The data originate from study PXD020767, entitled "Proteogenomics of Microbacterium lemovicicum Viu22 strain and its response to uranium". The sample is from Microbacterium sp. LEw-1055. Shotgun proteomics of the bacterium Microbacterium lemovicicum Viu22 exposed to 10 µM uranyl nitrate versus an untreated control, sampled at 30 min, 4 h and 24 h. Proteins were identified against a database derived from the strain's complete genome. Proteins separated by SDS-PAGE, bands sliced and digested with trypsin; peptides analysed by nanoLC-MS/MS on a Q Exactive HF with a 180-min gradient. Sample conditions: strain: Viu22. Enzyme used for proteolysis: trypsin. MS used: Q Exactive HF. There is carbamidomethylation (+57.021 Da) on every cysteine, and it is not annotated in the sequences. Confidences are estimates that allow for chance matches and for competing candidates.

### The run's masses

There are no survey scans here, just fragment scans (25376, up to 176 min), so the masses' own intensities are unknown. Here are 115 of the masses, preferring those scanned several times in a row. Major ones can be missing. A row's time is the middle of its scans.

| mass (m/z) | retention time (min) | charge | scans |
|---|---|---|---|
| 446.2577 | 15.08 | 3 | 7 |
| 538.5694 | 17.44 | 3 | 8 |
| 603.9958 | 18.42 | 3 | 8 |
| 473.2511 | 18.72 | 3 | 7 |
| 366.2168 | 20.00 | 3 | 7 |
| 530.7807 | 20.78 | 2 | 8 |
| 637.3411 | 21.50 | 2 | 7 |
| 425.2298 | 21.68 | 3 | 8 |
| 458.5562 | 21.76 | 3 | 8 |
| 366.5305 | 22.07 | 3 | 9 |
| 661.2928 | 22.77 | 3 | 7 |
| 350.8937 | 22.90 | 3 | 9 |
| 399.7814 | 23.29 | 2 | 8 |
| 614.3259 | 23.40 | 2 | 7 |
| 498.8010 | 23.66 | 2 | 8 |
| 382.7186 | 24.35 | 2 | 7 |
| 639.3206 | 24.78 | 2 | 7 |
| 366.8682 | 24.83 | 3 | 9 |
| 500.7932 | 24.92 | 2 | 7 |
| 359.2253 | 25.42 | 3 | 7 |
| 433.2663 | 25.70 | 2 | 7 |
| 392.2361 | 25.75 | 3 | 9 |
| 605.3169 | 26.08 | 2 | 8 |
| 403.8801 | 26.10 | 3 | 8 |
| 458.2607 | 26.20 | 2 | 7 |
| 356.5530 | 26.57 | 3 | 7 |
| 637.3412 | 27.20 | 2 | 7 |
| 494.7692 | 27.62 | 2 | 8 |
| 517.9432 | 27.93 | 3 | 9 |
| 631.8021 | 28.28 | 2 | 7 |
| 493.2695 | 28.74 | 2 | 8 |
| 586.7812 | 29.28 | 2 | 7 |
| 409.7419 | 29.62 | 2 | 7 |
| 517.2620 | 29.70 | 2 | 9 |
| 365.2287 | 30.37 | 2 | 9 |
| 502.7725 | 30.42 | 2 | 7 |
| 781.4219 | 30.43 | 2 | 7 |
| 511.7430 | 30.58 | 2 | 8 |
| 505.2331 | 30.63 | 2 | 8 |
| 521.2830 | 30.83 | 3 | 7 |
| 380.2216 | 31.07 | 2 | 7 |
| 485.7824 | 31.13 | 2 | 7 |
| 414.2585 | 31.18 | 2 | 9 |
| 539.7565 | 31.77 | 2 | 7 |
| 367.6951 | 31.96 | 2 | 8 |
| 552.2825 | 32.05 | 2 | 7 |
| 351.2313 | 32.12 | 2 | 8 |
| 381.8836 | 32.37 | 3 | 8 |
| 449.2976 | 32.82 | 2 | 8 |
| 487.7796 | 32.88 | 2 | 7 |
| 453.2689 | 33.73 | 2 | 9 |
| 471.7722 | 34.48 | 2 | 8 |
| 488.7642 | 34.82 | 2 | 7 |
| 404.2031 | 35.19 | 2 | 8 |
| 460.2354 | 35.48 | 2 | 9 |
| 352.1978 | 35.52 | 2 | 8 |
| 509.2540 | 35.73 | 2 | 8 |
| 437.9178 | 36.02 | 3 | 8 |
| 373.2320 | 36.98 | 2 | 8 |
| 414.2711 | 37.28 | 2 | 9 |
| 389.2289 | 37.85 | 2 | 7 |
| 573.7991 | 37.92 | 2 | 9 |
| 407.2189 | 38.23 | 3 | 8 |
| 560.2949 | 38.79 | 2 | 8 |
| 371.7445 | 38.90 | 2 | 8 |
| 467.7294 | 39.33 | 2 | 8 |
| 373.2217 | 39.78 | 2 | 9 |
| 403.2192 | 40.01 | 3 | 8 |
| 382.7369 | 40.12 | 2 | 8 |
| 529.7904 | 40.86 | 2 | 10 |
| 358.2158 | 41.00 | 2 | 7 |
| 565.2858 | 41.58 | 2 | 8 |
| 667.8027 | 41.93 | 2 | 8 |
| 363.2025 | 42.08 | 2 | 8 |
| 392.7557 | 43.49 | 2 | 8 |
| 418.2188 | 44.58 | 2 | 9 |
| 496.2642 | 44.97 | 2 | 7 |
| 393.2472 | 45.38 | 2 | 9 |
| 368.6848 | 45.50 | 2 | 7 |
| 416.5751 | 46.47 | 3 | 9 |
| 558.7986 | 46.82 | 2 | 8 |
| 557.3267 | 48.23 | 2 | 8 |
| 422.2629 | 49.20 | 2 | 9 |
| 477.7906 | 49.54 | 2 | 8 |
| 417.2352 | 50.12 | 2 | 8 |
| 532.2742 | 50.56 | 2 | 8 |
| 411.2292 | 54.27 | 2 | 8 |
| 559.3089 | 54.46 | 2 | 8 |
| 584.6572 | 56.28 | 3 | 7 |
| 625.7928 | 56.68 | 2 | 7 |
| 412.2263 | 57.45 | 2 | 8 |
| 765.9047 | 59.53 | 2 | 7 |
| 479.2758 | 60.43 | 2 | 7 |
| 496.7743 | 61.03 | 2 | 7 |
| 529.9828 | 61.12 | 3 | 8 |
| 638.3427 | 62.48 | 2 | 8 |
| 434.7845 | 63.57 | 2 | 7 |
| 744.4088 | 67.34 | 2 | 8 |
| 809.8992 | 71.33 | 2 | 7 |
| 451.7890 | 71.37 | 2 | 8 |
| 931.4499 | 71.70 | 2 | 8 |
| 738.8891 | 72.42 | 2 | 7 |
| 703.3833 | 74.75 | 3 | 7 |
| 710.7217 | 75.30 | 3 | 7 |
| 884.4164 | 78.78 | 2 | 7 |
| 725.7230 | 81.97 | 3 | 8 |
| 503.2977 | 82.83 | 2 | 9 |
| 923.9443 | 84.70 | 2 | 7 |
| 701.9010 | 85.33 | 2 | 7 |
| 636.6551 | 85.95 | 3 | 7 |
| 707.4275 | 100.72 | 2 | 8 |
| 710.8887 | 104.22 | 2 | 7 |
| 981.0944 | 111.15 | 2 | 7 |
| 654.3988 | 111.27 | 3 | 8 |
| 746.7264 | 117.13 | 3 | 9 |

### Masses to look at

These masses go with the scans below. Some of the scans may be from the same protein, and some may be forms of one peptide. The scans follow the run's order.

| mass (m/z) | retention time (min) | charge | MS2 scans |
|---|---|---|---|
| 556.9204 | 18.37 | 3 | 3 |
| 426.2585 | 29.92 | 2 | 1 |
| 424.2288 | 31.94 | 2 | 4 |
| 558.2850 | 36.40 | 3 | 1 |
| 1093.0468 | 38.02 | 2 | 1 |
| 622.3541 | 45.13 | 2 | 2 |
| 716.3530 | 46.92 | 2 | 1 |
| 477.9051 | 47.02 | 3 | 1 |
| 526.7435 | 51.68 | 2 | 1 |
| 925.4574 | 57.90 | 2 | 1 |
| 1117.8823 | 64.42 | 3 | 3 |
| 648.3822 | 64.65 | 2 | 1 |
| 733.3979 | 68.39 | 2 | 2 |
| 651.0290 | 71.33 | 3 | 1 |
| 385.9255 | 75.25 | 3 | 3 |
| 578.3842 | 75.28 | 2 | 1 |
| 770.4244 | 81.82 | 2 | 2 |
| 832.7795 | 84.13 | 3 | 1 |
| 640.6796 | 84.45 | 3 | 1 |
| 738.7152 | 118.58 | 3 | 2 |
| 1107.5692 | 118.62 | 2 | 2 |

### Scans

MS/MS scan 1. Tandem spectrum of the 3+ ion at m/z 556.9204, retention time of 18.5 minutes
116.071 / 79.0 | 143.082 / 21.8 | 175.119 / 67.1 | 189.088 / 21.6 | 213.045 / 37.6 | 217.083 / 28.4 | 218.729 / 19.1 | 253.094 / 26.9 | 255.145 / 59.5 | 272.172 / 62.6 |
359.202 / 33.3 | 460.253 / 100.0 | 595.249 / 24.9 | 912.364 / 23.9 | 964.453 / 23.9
Hits: {"LNDHDTTDEAPTSPR": 0.90}
Fragment matches:
116.071 / 79.0 <unassigned> | 143.082 / 21.8 <unassigned> | 175.119 / 67.1 <y1> | 189.088 / 21.6 <TS internal> | 213.045 / 37.6 <unassigned> | 217.083 / 28.4 <DT internal> | 218.729 / 19.1 <unassigned> | 253.094 / 26.9 <DH internal> | 255.145 / 59.5 <y2-NH3> | 272.172 / 62.6 <y2> |
359.202 / 33.3 <y3> | 460.253 / 100.0 <y4> | 595.249 / 24.9 <b5> | 912.364 / 23.9 <b8> | 964.453 / 23.9 <unassigned>

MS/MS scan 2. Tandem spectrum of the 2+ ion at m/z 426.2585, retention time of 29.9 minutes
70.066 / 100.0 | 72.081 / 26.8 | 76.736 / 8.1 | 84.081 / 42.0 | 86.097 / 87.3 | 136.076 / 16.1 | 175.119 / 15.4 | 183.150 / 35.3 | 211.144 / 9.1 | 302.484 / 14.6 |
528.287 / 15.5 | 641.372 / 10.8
Hits: {"LPLAANPR": 0.90}
Source protein: NAD(P)H-quinone dehydrogenase (NMQ05_06345, A0ACD4B9Z8, Microbacterium maritypicum)
Fragment matches:
70.066 / 100.0 <Imm-P> | 72.081 / 26.8 <unassigned> | 76.736 / 8.1 <unassigned> | 84.081 / 42.0 <unassigned> | 86.097 / 87.3 <Imm-L/I> | 136.076 / 16.1 <unassigned> | 175.119 / 15.4 <y1> | 183.150 / 35.3 <a2> | 211.144 / 9.1 <b2> | 302.484 / 14.6 <unassigned> |
528.287 / 15.5 <y5> | 641.372 / 10.8 <y6>

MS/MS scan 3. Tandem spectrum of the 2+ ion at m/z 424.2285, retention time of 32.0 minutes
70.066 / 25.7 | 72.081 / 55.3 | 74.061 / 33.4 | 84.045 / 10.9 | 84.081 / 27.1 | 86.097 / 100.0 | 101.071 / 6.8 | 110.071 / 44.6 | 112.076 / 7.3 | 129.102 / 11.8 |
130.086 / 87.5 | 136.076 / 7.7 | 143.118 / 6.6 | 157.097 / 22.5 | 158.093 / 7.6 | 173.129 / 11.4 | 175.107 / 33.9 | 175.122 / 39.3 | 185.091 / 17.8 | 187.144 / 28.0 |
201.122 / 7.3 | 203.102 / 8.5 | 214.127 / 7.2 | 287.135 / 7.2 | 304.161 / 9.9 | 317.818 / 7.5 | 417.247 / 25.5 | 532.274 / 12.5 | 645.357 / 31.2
Hits: {"TTLDIER": 0.85, "TTLDLER": 0.10}
Source protein: ATP-dependent endonuclease (MTE01_06720, A0A4Y3QIK7, Microbacterium testaceum)
Fragment matches under the best match:
70.066 / 25.7 <unassigned> | 72.081 / 55.3 <unassigned> | 74.061 / 33.4 <a1> | 84.045 / 10.9 <Imm-E-H2O> | 84.081 / 27.1 <unassigned> | 86.097 / 100.0 <Imm-L/I> | 101.071 / 6.8 <unassigned> | 110.071 / 44.6 <unassigned> | 112.076 / 7.3 <unassigned> | 129.102 / 11.8 <unassigned> |
130.086 / 87.5 <unassigned> | 136.076 / 7.7 <unassigned> | 143.118 / 6.6 <unassigned> | 157.097 / 22.5 <unassigned> | 158.093 / 7.6 <y1-NH3> | 173.129 / 11.4 <unassigned> | 175.107 / 33.9 <a2> | 175.122 / 39.3 <y1> | 185.091 / 17.8 <b2-H2O> | 187.144 / 28.0 <unassigned> |
201.122 / 7.3 <unassigned> | 203.102 / 8.5 <b2> | 214.127 / 7.2 <unassigned> | 287.135 / 7.2 <y2-NH3> | 304.161 / 9.9 <y2> | 317.818 / 7.5 <unassigned> | 417.247 / 25.5 <y3> | 532.274 / 12.5 <y4> | 645.357 / 31.2 <y5>

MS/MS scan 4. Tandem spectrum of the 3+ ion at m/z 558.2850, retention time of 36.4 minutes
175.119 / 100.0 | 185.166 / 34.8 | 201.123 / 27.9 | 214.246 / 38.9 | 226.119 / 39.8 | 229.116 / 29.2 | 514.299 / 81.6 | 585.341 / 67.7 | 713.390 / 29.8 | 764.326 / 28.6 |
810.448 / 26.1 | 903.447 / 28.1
Hits: {"QSYRDGGVPQAPLER": 0.90}
Fragment matches:
175.119 / 100.0 <y1> | 185.166 / 34.8 <unassigned> | 201.123 / 27.9 <unassigned> | 214.246 / 38.9 <unassigned> | 226.119 / 39.8 <PQ internal> | 229.116 / 29.2 <unassigned> | 514.299 / 81.6 <y4> | 585.341 / 67.7 <y5> | 713.390 / 29.8 <y6> | 764.326 / 28.6 <b7> |
810.448 / 26.1 <y7> | 903.447 / 28.1 <unassigned>

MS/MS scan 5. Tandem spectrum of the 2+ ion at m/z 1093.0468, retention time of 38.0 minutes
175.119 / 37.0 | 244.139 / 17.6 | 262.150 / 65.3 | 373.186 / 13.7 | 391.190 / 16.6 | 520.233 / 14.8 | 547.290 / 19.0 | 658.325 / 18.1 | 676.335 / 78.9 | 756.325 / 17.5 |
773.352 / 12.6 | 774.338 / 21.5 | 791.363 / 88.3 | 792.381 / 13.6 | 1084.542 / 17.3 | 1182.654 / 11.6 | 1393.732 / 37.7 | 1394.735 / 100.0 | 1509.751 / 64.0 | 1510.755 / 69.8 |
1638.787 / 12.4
Hits: {"LEENQILVSRPDDERESR": 0.90}
Fragment matches:
175.119 / 37.0 <y1> | 244.139 / 17.6 <y2-H2O> | 262.150 / 65.3 <y2> | 373.186 / 13.7 <y3-H2O> | 391.190 / 16.6 <y3> | 520.233 / 14.8 <unassigned> | 547.290 / 19.0 <y4> | 658.325 / 18.1 <y5-H2O> | 676.335 / 78.9 <y5> | 756.325 / 17.5 <unassigned> |
773.352 / 12.6 <y6-H2O> | 774.338 / 21.5 <y6-NH3> | 791.363 / 88.3 <y6> | 792.381 / 13.6 <unassigned> | 1084.542 / 17.3 <parent-NH3 2+> | 1182.654 / 11.6 <b10> | 1393.732 / 37.7 <unassigned> | 1394.735 / 100.0 <b12> | 1509.751 / 64.0 <b13> | 1510.755 / 69.8 <b13 M+1> |
1638.787 / 12.4 <b14>

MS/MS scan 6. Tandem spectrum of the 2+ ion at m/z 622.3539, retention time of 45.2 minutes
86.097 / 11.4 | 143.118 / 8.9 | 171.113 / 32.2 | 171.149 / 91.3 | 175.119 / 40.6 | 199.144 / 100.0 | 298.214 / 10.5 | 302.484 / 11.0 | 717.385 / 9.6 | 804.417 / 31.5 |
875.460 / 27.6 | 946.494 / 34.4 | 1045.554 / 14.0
Hits: {"VVVAASGTGLVDR": 0.99}
Fragment matches:
86.097 / 11.4 <Imm-L/I> | 143.118 / 8.9 <VA-CO internal> | 171.113 / 32.2 <VA internal> | 171.149 / 91.3 <a2> | 175.119 / 40.6 <y1> | 199.144 / 100.0 <b2> | 298.214 / 10.5 <b3> | 302.484 / 11.0 <unassigned> | 717.385 / 9.6 <y7> | 804.417 / 31.5 <y8> |
875.460 / 27.6 <y9> | 946.494 / 34.4 <y10> | 1045.554 / 14.0 <y11>

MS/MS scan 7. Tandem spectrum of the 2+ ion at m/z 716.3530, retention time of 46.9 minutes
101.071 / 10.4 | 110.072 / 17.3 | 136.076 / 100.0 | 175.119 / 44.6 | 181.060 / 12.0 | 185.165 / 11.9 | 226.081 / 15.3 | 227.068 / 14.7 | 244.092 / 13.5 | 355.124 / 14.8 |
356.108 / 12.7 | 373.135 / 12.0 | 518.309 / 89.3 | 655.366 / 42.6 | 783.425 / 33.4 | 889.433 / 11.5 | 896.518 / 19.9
Hits: {"QDEYLQHPVFR": 0.99}
Fragment matches:
101.071 / 10.4 <a1> | 110.072 / 17.3 <Imm-H> | 136.076 / 100.0 <Imm-Y> | 175.119 / 44.6 <y1> | 181.060 / 12.0 <unassigned> | 185.165 / 11.9 <unassigned> | 226.081 / 15.3 <b2-H2O> | 227.068 / 14.7 <b2-NH3> | 244.092 / 13.5 <b2> | 355.124 / 14.8 <b3-H2O> |
356.108 / 12.7 <b3-NH3> | 373.135 / 12.0 <b3> | 518.309 / 89.3 <y4> | 655.366 / 42.6 <y5> | 783.425 / 33.4 <y6> | 889.433 / 11.5 <unassigned> | 896.518 / 19.9 <unassigned>

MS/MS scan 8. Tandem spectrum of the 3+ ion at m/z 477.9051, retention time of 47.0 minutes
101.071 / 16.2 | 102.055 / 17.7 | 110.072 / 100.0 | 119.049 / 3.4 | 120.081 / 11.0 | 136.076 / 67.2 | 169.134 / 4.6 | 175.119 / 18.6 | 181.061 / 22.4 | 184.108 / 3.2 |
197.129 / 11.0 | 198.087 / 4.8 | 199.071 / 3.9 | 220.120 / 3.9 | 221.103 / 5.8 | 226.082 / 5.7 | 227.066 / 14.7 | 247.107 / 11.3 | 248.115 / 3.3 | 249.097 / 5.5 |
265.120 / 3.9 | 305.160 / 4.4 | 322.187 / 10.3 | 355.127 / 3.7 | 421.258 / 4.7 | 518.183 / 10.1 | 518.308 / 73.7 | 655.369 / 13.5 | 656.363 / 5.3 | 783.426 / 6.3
The same neutral mass as scan 7, in a different charge state and at about the same time. The peaks in common include scan 7's y1, y4, y5 and y6.
Hits: {"QDEYLQHPVFR": 0.99}
Fragment matches:
101.071 / 16.2 <a1> | 102.055 / 17.7 <Imm-E> | 110.072 / 100.0 <Imm-H> | 119.049 / 3.4 <unassigned> | 120.081 / 11.0 <Imm-F> | 136.076 / 67.2 <Imm-Y> | 169.134 / 4.6 <PV-CO internal> | 175.119 / 18.6 <y1> | 181.061 / 22.4 <unassigned> | 184.108 / 3.2 <unassigned> |
197.129 / 11.0 <PV internal> | 198.087 / 4.8 <unassigned> | 199.071 / 3.9 <unassigned> | 220.120 / 3.9 <unassigned> | 221.103 / 5.8 <unassigned> | 226.082 / 5.7 <b2-H2O> | 227.066 / 14.7 <b2-NH3> | 247.107 / 11.3 <unassigned> | 248.115 / 3.3 <unassigned> | 249.097 / 5.5 <unassigned> |
265.120 / 3.9 <unassigned> | 305.160 / 4.4 <y2-NH3> | 322.187 / 10.3 <y2> | 355.127 / 3.7 <b3-H2O> | 421.258 / 4.7 <y3> | 518.183 / 10.1 <b4-H2O> | 518.308 / 73.7 <y4> | 655.369 / 13.5 <y5> | 656.363 / 5.3 <unassigned> | 783.426 / 6.3 <y6>

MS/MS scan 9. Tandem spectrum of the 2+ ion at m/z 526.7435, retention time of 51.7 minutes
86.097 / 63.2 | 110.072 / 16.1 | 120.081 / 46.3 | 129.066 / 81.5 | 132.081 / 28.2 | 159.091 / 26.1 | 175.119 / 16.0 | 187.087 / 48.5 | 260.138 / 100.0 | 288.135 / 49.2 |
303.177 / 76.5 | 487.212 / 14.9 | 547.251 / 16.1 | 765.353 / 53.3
Hits: {"TWFAEDAGR": 0.99}
Fragment matches:
86.097 / 63.2 <unassigned> | 110.072 / 16.1 <unassigned> | 120.081 / 46.3 <Imm-F> | 129.066 / 81.5 <AG internal> | 132.081 / 28.2 <unassigned> | 159.091 / 26.1 <Imm-W> | 175.119 / 16.0 <y1> | 187.087 / 48.5 <unassigned> | 260.138 / 100.0 <a2> | 288.135 / 49.2 <b2> |
303.177 / 76.5 <y3> | 487.212 / 14.9 <unassigned> | 547.251 / 16.1 <y5> | 765.353 / 53.3 <y7>

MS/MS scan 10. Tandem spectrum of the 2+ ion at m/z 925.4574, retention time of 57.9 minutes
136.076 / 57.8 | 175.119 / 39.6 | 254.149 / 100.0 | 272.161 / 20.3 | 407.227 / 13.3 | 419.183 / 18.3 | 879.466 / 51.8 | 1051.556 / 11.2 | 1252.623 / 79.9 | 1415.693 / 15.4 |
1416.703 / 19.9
Hits: {"GTIYYGGSATPIHIEDR": 0.90}
Fragment matches:
136.076 / 57.8 <Imm-Y> | 175.119 / 39.6 <y1> | 254.149 / 100.0 <b3-H2O> | 272.161 / 20.3 <b3> | 407.227 / 13.3 <unassigned> | 419.183 / 18.3 <unassigned> | 879.466 / 51.8 <y7> | 1051.556 / 11.2 <y9> | 1252.623 / 79.9 <y12> | 1415.693 / 15.4 <y13> |
1416.703 / 19.9 <y13 M+1>

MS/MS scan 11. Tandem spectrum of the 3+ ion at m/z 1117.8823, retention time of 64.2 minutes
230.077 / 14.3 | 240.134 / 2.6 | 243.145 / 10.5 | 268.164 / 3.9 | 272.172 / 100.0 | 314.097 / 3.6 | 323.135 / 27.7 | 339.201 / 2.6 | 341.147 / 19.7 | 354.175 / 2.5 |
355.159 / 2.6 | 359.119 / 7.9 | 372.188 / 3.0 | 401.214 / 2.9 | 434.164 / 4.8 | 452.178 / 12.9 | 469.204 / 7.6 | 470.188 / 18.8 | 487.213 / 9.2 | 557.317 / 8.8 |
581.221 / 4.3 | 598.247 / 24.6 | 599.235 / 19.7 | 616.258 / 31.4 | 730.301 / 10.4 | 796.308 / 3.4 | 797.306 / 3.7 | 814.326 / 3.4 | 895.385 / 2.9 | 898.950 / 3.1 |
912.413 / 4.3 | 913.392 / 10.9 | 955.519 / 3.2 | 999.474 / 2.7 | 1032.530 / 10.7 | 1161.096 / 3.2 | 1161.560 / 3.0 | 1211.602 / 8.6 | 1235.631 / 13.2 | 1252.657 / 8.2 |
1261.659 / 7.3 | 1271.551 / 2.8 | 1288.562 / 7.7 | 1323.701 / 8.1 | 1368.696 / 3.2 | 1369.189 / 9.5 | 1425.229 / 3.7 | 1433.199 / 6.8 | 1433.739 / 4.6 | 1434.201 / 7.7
Hits: {"[Acetyl]-SDNKENTVTEQPVAAATTEAPAEVVAEREPR": 0.90}
Fragment matches:
230.077 / 14.3 <DN internal> | 240.134 / 2.6 <APA internal> | 243.145 / 10.5 <NK internal> | 268.164 / 3.9 <PVA internal> | 272.172 / 100.0 <y2> | 314.097 / 3.6 <unassigned> | 323.135 / 27.7 <unassigned> | 339.201 / 2.6 <PVAA internal> | 341.147 / 19.7 <unassigned> | 354.175 / 2.5 <NKE-H2O internal> |
355.159 / 2.6 <EQP internal> | 359.119 / 7.9 <b3> | 372.188 / 3.0 <NKE internal> | 401.214 / 2.9 <y3> | 434.164 / 4.8 <unassigned> | 452.178 / 12.9 <unassigned> | 469.204 / 7.6 <b4-H2O> | 470.188 / 18.8 <b4-NH3> | 487.213 / 9.2 <b4> | 557.317 / 8.8 <y4> |
581.221 / 4.3 <unassigned> | 598.247 / 24.6 <b5-H2O> | 599.235 / 19.7 <b5-NH3> | 616.258 / 31.4 <b5> | 730.301 / 10.4 <b6> | 796.308 / 3.4 <unassigned> | 797.306 / 3.7 <unassigned> | 814.326 / 3.4 <b7-NH3> | 895.385 / 2.9 <unassigned> | 898.950 / 3.1 <y17 2+> |
912.413 / 4.3 <b8-H2O> | 913.392 / 10.9 <b8-NH3> | 955.519 / 3.2 <y8> | 999.474 / 2.7 <unassigned> | 1032.530 / 10.7 <y20 2+> | 1161.096 / 3.2 <y22 2+> | 1161.560 / 3.0 <unassigned> | 1211.602 / 8.6 <y23 2+> | 1235.631 / 13.2 <y11-NH3> | 1252.657 / 8.2 <y11> |
1261.659 / 7.3 <unassigned> | 1271.551 / 2.8 <b11-NH3> | 1288.562 / 7.7 <b11> | 1323.701 / 8.1 <y12> | 1368.696 / 3.2 <y26 2+> | 1369.189 / 9.5 <y26 2+ M+1> | 1425.229 / 3.7 <unassigned> | 1433.199 / 6.8 <y27 2+> | 1433.739 / 4.6 <unassigned> | 1434.201 / 7.7 <unassigned>

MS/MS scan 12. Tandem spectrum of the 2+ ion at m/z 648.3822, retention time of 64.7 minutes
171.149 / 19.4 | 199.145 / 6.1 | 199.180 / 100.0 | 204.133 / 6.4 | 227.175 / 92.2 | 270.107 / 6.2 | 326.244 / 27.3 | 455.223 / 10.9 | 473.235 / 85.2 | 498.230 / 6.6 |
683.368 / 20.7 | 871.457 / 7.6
Hits: {"IIVVTSPLPGDGK": 0.99}
Fragment matches:
171.149 / 19.4 <VV-CO internal> | 199.145 / 6.1 <VV internal> | 199.180 / 100.0 <a2> | 204.133 / 6.4 <y2> | 227.175 / 92.2 <b2> | 270.107 / 6.2 <PGD internal> | 326.244 / 27.3 <b3> | 455.223 / 10.9 <y5-H2O> | 473.235 / 85.2 <y5> | 498.230 / 6.6 <unassigned> |
683.368 / 20.7 <y7> | 871.457 / 7.6 <y9>

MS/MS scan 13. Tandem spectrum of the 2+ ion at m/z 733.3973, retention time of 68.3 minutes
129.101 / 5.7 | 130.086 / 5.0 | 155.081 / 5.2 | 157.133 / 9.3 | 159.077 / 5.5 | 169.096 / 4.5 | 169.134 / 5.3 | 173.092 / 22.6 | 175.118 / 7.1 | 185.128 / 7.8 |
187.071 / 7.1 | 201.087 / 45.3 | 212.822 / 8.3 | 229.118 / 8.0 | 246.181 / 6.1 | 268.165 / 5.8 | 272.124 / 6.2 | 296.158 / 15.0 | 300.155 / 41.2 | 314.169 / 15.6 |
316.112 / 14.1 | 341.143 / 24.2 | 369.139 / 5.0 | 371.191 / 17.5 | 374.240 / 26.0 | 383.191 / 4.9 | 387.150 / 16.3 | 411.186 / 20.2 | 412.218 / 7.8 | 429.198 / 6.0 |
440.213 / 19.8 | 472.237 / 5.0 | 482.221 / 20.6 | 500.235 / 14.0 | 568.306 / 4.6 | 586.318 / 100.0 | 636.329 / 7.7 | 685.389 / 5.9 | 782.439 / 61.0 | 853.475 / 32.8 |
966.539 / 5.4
Hits: {"EAIDALAPVPDGAVK": 0.99}
Fragment matches:
129.101 / 5.7 <y1-H2O> | 130.086 / 5.0 <y1-NH3> | 155.081 / 5.2 <unassigned> | 157.133 / 9.3 <AI-CO internal> | 159.077 / 5.5 <DA-CO internal> | 169.096 / 4.5 <AP internal> | 169.134 / 5.3 <unassigned> | 173.092 / 22.6 <a2> | 175.118 / 7.1 <unassigned> | 185.128 / 7.8 <AI internal> |
187.071 / 7.1 <DA internal> | 201.087 / 45.3 <b2> | 212.822 / 8.3 <unassigned> | 229.118 / 8.0 <ID internal> | 246.181 / 6.1 <y2> | 268.165 / 5.8 <APV internal> | 272.124 / 6.2 <unassigned> | 296.158 / 15.0 <b3-H2O> | 300.155 / 41.2 <AID internal> | 314.169 / 15.6 <b3> |
316.112 / 14.1 <unassigned> | 341.143 / 24.2 <PDGA internal> | 369.139 / 5.0 <unassigned> | 371.191 / 17.5 <AIDA internal> | 374.240 / 26.0 <y4> | 383.191 / 4.9 <unassigned> | 387.150 / 16.3 <unassigned> | 411.186 / 20.2 <b4-H2O> | 412.218 / 7.8 <unassigned> | 429.198 / 6.0 <b4> |
440.213 / 19.8 <PDGAV internal> | 472.237 / 5.0 <y5-NH3> | 482.221 / 20.6 <b5-H2O> | 500.235 / 14.0 <b5> | 568.306 / 4.6 <y6-H2O> | 586.318 / 100.0 <y6> | 636.329 / 7.7 <unassigned> | 685.389 / 5.9 <y7> | 782.439 / 61.0 <y8> | 853.475 / 32.8 <y9> |
966.539 / 5.4 <unassigned>

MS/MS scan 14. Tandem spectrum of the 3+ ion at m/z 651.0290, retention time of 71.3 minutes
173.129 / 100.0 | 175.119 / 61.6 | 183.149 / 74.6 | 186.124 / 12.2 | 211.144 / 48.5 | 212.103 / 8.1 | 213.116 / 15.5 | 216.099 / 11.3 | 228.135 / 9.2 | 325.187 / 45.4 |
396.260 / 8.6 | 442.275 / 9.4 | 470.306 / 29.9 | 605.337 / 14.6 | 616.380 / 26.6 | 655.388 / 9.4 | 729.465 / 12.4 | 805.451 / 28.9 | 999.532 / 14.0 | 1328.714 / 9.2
Hits: {"TVPLNVSAGLGHSIYAPVR": 0.90}
Source protein: Metallophosphatase (DC432_15265, A0A2T7W0A2, Microbacterium testaceum)
Fragment matches:
173.129 / 100.0 <a2> | 175.119 / 61.6 <y1> | 183.149 / 74.6 <PL-CO internal> | 186.124 / 12.2 <y3 2+> | 211.144 / 48.5 <PL internal> | 212.103 / 8.1 <unassigned> | 213.116 / 15.5 <unassigned> | 216.099 / 11.3 <unassigned> | 228.135 / 9.2 <LN internal> | 325.187 / 45.4 <PLN internal> |
396.260 / 8.6 <unassigned> | 442.275 / 9.4 <y4> | 470.306 / 29.9 <unassigned> | 605.337 / 14.6 <y5> | 616.380 / 26.6 <unassigned> | 655.388 / 9.4 <unassigned> | 729.465 / 12.4 <unassigned> | 805.451 / 28.9 <y7> | 999.532 / 14.0 <y9> | 1328.714 / 9.2 <b14-H2O>

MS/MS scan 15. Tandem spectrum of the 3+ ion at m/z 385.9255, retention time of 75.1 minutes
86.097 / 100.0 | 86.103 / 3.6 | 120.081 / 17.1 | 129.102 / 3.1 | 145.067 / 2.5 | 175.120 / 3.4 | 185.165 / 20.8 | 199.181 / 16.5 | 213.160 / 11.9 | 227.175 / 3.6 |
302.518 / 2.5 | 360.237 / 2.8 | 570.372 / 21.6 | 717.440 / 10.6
Hits: {"IVLIFPLKGR": 0.99}
Fragment matches:
86.097 / 100.0 <Imm-L/I> | 86.103 / 3.6 <unassigned> | 120.081 / 17.1 <Imm-F> | 129.102 / 3.1 <unassigned> | 145.067 / 2.5 <unassigned> | 175.120 / 3.4 <y1> | 185.165 / 20.8 <a2> | 199.181 / 16.5 <LI-CO internal> | 213.160 / 11.9 <b2> | 227.175 / 3.6 <LI internal> |
302.518 / 2.5 <unassigned> | 360.237 / 2.8 <y3> | 570.372 / 21.6 <y5> | 717.440 / 10.6 <y6>

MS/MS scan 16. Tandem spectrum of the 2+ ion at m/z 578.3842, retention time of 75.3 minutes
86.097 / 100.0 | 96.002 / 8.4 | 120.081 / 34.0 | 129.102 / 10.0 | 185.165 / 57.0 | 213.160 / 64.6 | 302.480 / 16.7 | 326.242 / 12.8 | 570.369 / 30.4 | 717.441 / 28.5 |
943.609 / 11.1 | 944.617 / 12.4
Same neutral mass as scan 15, at another charge and at about the same time. The peaks in common include that scan's b2, y5 and y6.
Hits: {"IVLIFPLKGR": 0.90}
Fragment matches:
86.097 / 100.0 <Imm-L/I> | 96.002 / 8.4 <unassigned> | 120.081 / 34.0 <Imm-F> | 129.102 / 10.0 <unassigned> | 185.165 / 57.0 <a2> | 213.160 / 64.6 <b2> | 302.480 / 16.7 <unassigned> | 326.242 / 12.8 <b3> | 570.369 / 30.4 <y5> | 717.441 / 28.5 <y6> |
943.609 / 11.1 <y8> | 944.617 / 12.4 <y8 M+1>

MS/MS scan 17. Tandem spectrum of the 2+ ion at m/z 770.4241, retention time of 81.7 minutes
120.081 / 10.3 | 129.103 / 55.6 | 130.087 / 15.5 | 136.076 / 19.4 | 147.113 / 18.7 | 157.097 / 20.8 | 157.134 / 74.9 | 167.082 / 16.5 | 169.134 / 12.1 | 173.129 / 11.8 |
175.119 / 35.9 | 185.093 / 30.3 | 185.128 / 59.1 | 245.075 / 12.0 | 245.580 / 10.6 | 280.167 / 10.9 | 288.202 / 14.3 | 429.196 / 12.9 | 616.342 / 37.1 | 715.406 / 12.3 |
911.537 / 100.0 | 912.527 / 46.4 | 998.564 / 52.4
Hits: {"ALEDLSPVVGAAEIR": 0.99}
Fragment matches:
120.081 / 10.3 <unassigned> | 129.103 / 55.6 <VG-CO internal> | 130.087 / 15.5 <unassigned> | 136.076 / 19.4 <unassigned> | 147.113 / 18.7 <unassigned> | 157.097 / 20.8 <VG internal> | 157.134 / 74.9 <a2> | 167.082 / 16.5 <SP-H2O internal> | 169.134 / 12.1 <unassigned> | 173.129 / 11.8 <unassigned> |
175.119 / 35.9 <y1> | 185.093 / 30.3 <SP internal> | 185.128 / 59.1 <b2> | 245.075 / 12.0 <ED internal> | 245.580 / 10.6 <unassigned> | 280.167 / 10.9 <unassigned> | 288.202 / 14.3 <y2> | 429.196 / 12.9 <b4> | 616.342 / 37.1 <y6> | 715.406 / 12.3 <y7> |
911.537 / 100.0 <y9> | 912.527 / 46.4 <unassigned> | 998.564 / 52.4 <y10>

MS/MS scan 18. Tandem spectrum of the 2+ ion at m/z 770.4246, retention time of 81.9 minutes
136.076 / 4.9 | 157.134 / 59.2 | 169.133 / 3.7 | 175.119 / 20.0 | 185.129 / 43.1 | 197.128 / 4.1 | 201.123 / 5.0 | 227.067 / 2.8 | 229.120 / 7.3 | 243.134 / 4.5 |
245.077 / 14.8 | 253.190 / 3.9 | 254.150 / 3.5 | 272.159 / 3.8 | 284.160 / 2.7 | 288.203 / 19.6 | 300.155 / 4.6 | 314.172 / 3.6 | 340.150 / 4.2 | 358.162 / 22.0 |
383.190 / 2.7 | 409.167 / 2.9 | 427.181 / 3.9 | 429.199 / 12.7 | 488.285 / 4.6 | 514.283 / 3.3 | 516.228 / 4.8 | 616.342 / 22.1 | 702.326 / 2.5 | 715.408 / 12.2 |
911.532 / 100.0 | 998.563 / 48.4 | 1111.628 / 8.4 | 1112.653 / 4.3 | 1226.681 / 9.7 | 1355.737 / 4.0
The same precursor as scan 17 and at about the same time. Shared peaks include that scan's b2, b4, y1, y2, y6, y7, y9 and y10.
Hits: {"ALEDLSPVVGAAEIR": 0.99}
Fragment matches:
136.076 / 4.9 <unassigned> | 157.134 / 59.2 <a2> | 169.133 / 3.7 <PV-CO internal> | 175.119 / 20.0 <y1> | 185.129 / 43.1 <b2> | 197.128 / 4.1 <PV internal> | 201.123 / 5.0 <LS internal> | 227.067 / 2.8 <ED-H2O internal> | 229.120 / 7.3 <DL internal> | 243.134 / 4.5 <LE internal> |
245.077 / 14.8 <ED internal> | 253.190 / 3.9 <unassigned> | 254.150 / 3.5 <unassigned> | 272.159 / 3.8 <unassigned> | 284.160 / 2.7 <SPV internal> | 288.203 / 19.6 <y2> | 300.155 / 4.6 <unassigned> | 314.172 / 3.6 <b3> | 340.150 / 4.2 <LED-H2O internal> | 358.162 / 22.0 <LED internal> |
383.190 / 2.7 <unassigned> | 409.167 / 2.9 <unassigned> | 427.181 / 3.9 <unassigned> | 429.199 / 12.7 <b4> | 488.285 / 4.6 <y4> | 514.283 / 3.3 <unassigned> | 516.228 / 4.8 <unassigned> | 616.342 / 22.1 <y6> | 702.326 / 2.5 <unassigned> | 715.408 / 12.2 <y7> |
911.532 / 100.0 <y9> | 998.563 / 48.4 <y10> | 1111.628 / 8.4 <unassigned> | 1112.653 / 4.3 <unassigned> | 1226.681 / 9.7 <y12> | 1355.737 / 4.0 <y13>

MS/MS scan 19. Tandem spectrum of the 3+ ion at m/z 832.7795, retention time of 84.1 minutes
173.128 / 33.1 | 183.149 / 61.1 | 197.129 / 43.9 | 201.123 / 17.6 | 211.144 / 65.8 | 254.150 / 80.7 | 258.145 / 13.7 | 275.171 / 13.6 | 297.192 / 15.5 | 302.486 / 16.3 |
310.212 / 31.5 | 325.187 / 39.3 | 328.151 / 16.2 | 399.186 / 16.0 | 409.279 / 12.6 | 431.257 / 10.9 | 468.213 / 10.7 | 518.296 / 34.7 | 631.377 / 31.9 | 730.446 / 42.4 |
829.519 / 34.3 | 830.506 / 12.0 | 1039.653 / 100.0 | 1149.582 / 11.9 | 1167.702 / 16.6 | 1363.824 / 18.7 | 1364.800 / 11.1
Hits: {"VTSDSSPTEASAPVGAPLVVISGVQK": 0.90}
Fragment matches:
173.128 / 33.1 <a2> | 183.149 / 61.1 <PL-CO internal> | 197.129 / 43.9 <PV internal> | 201.123 / 17.6 <b2> | 211.144 / 65.8 <PL internal> | 254.150 / 80.7 <PVG internal> | 258.145 / 13.7 <y2-NH3> | 275.171 / 13.6 <y2> | 297.192 / 15.5 <unassigned> | 302.486 / 16.3 <unassigned> |
310.212 / 31.5 <PLV internal> | 325.187 / 39.3 <APVG internal> | 328.151 / 16.2 <PTE internal> | 399.186 / 16.0 <PTEA internal> | 409.279 / 12.6 <PLVV internal> | 431.257 / 10.9 <y4> | 468.213 / 10.7 <unassigned> | 518.296 / 34.7 <y5> | 631.377 / 31.9 <y6> | 730.446 / 42.4 <y7> |
829.519 / 34.3 <y8> | 830.506 / 12.0 <unassigned> | 1039.653 / 100.0 <y10> | 1149.582 / 11.9 <unassigned> | 1167.702 / 16.6 <y12> | 1363.824 / 18.7 <y14> | 1364.800 / 11.1 <unassigned>

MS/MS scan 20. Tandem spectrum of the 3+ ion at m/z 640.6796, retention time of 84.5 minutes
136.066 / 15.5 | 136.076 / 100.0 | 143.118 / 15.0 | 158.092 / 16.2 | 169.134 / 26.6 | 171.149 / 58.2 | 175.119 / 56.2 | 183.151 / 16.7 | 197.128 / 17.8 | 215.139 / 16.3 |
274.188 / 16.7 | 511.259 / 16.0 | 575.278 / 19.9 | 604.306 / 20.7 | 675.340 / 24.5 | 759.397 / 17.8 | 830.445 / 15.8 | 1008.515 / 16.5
Hits: {"ITALTNNIAYAVASNEVR": 0.90}
Source protein: DNA translocase FtsK (MTE01_06120, A0A4Y3QI68, Microbacterium testaceum)
Fragment matches:
136.066 / 15.5 <unassigned> | 136.076 / 100.0 <Imm-Y> | 143.118 / 15.0 <unassigned> | 158.092 / 16.2 <y1-NH3> | 169.134 / 26.6 <unassigned> | 171.149 / 58.2 <unassigned> | 175.119 / 56.2 <y1> | 183.151 / 16.7 <unassigned> | 197.128 / 17.8 <b2-H2O> | 215.139 / 16.3 <b2> |
274.188 / 16.7 <y2> | 511.259 / 16.0 <unassigned> | 575.278 / 19.9 <unassigned> | 604.306 / 20.7 <y5> | 675.340 / 24.5 <y6> | 759.397 / 17.8 <unassigned> | 830.445 / 15.8 <unassigned> | 1008.515 / 16.5 <y9>

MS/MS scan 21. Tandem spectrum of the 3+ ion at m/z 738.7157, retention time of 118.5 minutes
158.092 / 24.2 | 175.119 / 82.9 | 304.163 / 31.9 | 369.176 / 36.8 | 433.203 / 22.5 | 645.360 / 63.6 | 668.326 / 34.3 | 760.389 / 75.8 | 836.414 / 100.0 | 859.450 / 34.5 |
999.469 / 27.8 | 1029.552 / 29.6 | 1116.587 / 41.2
Hits: {"TPTPGVDPAYVSGLVDLVEER": 0.99}
Fragment matches:
158.092 / 24.2 <y1-NH3> | 175.119 / 82.9 <y1> | 304.163 / 31.9 <y2> | 369.176 / 36.8 <PGVD internal> | 433.203 / 22.5 <y3> | 645.360 / 63.6 <y5> | 668.326 / 34.3 <b7> | 760.389 / 75.8 <y6> | 836.414 / 100.0 <b9> | 859.450 / 34.5 <y7> |
999.469 / 27.8 <b10> | 1029.552 / 29.6 <y9> | 1116.587 / 41.2 <y10>

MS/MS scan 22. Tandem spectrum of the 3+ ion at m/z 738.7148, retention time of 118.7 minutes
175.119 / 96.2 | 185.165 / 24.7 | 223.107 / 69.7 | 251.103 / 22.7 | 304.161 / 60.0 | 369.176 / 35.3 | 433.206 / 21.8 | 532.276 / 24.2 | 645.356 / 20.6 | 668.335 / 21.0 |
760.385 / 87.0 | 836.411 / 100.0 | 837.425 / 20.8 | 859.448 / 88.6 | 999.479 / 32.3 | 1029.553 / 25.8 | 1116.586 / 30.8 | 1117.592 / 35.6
The same precursor as scan 21 and at about the same time. Shared peaks include that scan's y1, y2, y3, y5, y6, y7, y9 and y10.
Hits: {"TPTPGVDPAYVSGLVDLVEER": 0.99}
Fragment matches:
175.119 / 96.2 <y1> | 185.165 / 24.7 <unassigned> | 223.107 / 69.7 <unassigned> | 251.103 / 22.7 <unassigned> | 304.161 / 60.0 <y2> | 369.176 / 35.3 <PGVD internal> | 433.206 / 21.8 <y3> | 532.276 / 24.2 <y4> | 645.356 / 20.6 <y5> | 668.335 / 21.0 <b7> |
760.385 / 87.0 <y6> | 836.411 / 100.0 <b9> | 837.425 / 20.8 <unassigned> | 859.448 / 88.6 <y7> | 999.479 / 32.3 <b10> | 1029.553 / 25.8 <y9> | 1116.586 / 30.8 <y10> | 1117.592 / 35.6 <y10 M+1>

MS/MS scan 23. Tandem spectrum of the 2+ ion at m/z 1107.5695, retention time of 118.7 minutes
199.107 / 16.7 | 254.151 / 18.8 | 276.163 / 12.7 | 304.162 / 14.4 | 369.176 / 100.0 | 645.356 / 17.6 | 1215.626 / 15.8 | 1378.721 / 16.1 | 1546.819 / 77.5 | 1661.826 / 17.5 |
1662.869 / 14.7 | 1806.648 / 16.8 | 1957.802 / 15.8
Hits: {"TPTPGVDPAYVSGLVDLVEER": 0.90}
Fragment matches:
199.107 / 16.7 <b2> | 254.151 / 18.8 <PGV internal> | 276.163 / 12.7 <unassigned> | 304.162 / 14.4 <y2> | 369.176 / 100.0 <PGVD internal> | 645.356 / 17.6 <y5> | 1215.626 / 15.8 <unassigned> | 1378.721 / 16.1 <y12> | 1546.819 / 77.5 <y14> | 1661.826 / 17.5 <y15> |
1662.869 / 14.7 <unassigned> | 1806.648 / 16.8 <unassigned> | 1957.802 / 15.8 <unassigned>

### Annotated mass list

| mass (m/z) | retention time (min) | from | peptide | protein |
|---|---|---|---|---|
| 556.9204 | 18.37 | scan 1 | LNDHDTTDEAPTSPR | - |
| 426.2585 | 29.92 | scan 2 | LPLAANPR | NAD(P)H-quinone dehydrogenase (A0ACD4B9Z8) |
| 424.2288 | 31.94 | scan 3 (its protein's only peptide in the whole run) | TTLDIER | ATP-dependent endonuclease (A0A4Y3QIK7) (rests on one peptide) |
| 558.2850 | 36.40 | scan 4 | QSYRDGGVPQAPLER | - |
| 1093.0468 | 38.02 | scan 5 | LEENQILVSRPDDERESR | - |
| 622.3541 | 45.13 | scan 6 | VVVAASGTGLVDR | - |
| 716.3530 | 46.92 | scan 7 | QDEYLQHPVFR | - |
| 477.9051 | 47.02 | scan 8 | QDEYLQHPVFR | - |
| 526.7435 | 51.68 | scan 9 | TWFAEDAGR | - |
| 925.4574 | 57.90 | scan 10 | GTIYYGGSATPIHIEDR | - |
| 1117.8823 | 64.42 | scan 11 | [Acetyl]-SDNKENTVTEQPVAAATTEAPAEVVAEREPR | - |
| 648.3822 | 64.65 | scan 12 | IIVVTSPLPGDGK | - |
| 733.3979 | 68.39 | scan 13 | EAIDALAPVPDGAVK | - |
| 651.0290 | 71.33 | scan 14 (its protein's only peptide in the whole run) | TVPLNVSAGLGHSIYAPVR | Metallophosphatase (A0A2T7W0A2) (rests on one peptide) |
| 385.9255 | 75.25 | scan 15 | IVLIFPLKGR | - |
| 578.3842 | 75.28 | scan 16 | IVLIFPLKGR | - |
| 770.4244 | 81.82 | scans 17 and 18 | ALEDLSPVVGAAEIR | - |
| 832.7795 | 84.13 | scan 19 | VTSDSSPTEASAPVGAPLVVISGVQK | - |
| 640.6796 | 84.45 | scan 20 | ITALTNNIAYAVASNEVR | DNA translocase FtsK (A0A4Y3QI68) |
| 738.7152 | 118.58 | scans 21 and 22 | TPTPGVDPAYVSGLVDLVEER | - |
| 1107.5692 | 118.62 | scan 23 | TPTPGVDPAYVSGLVDLVEER | - |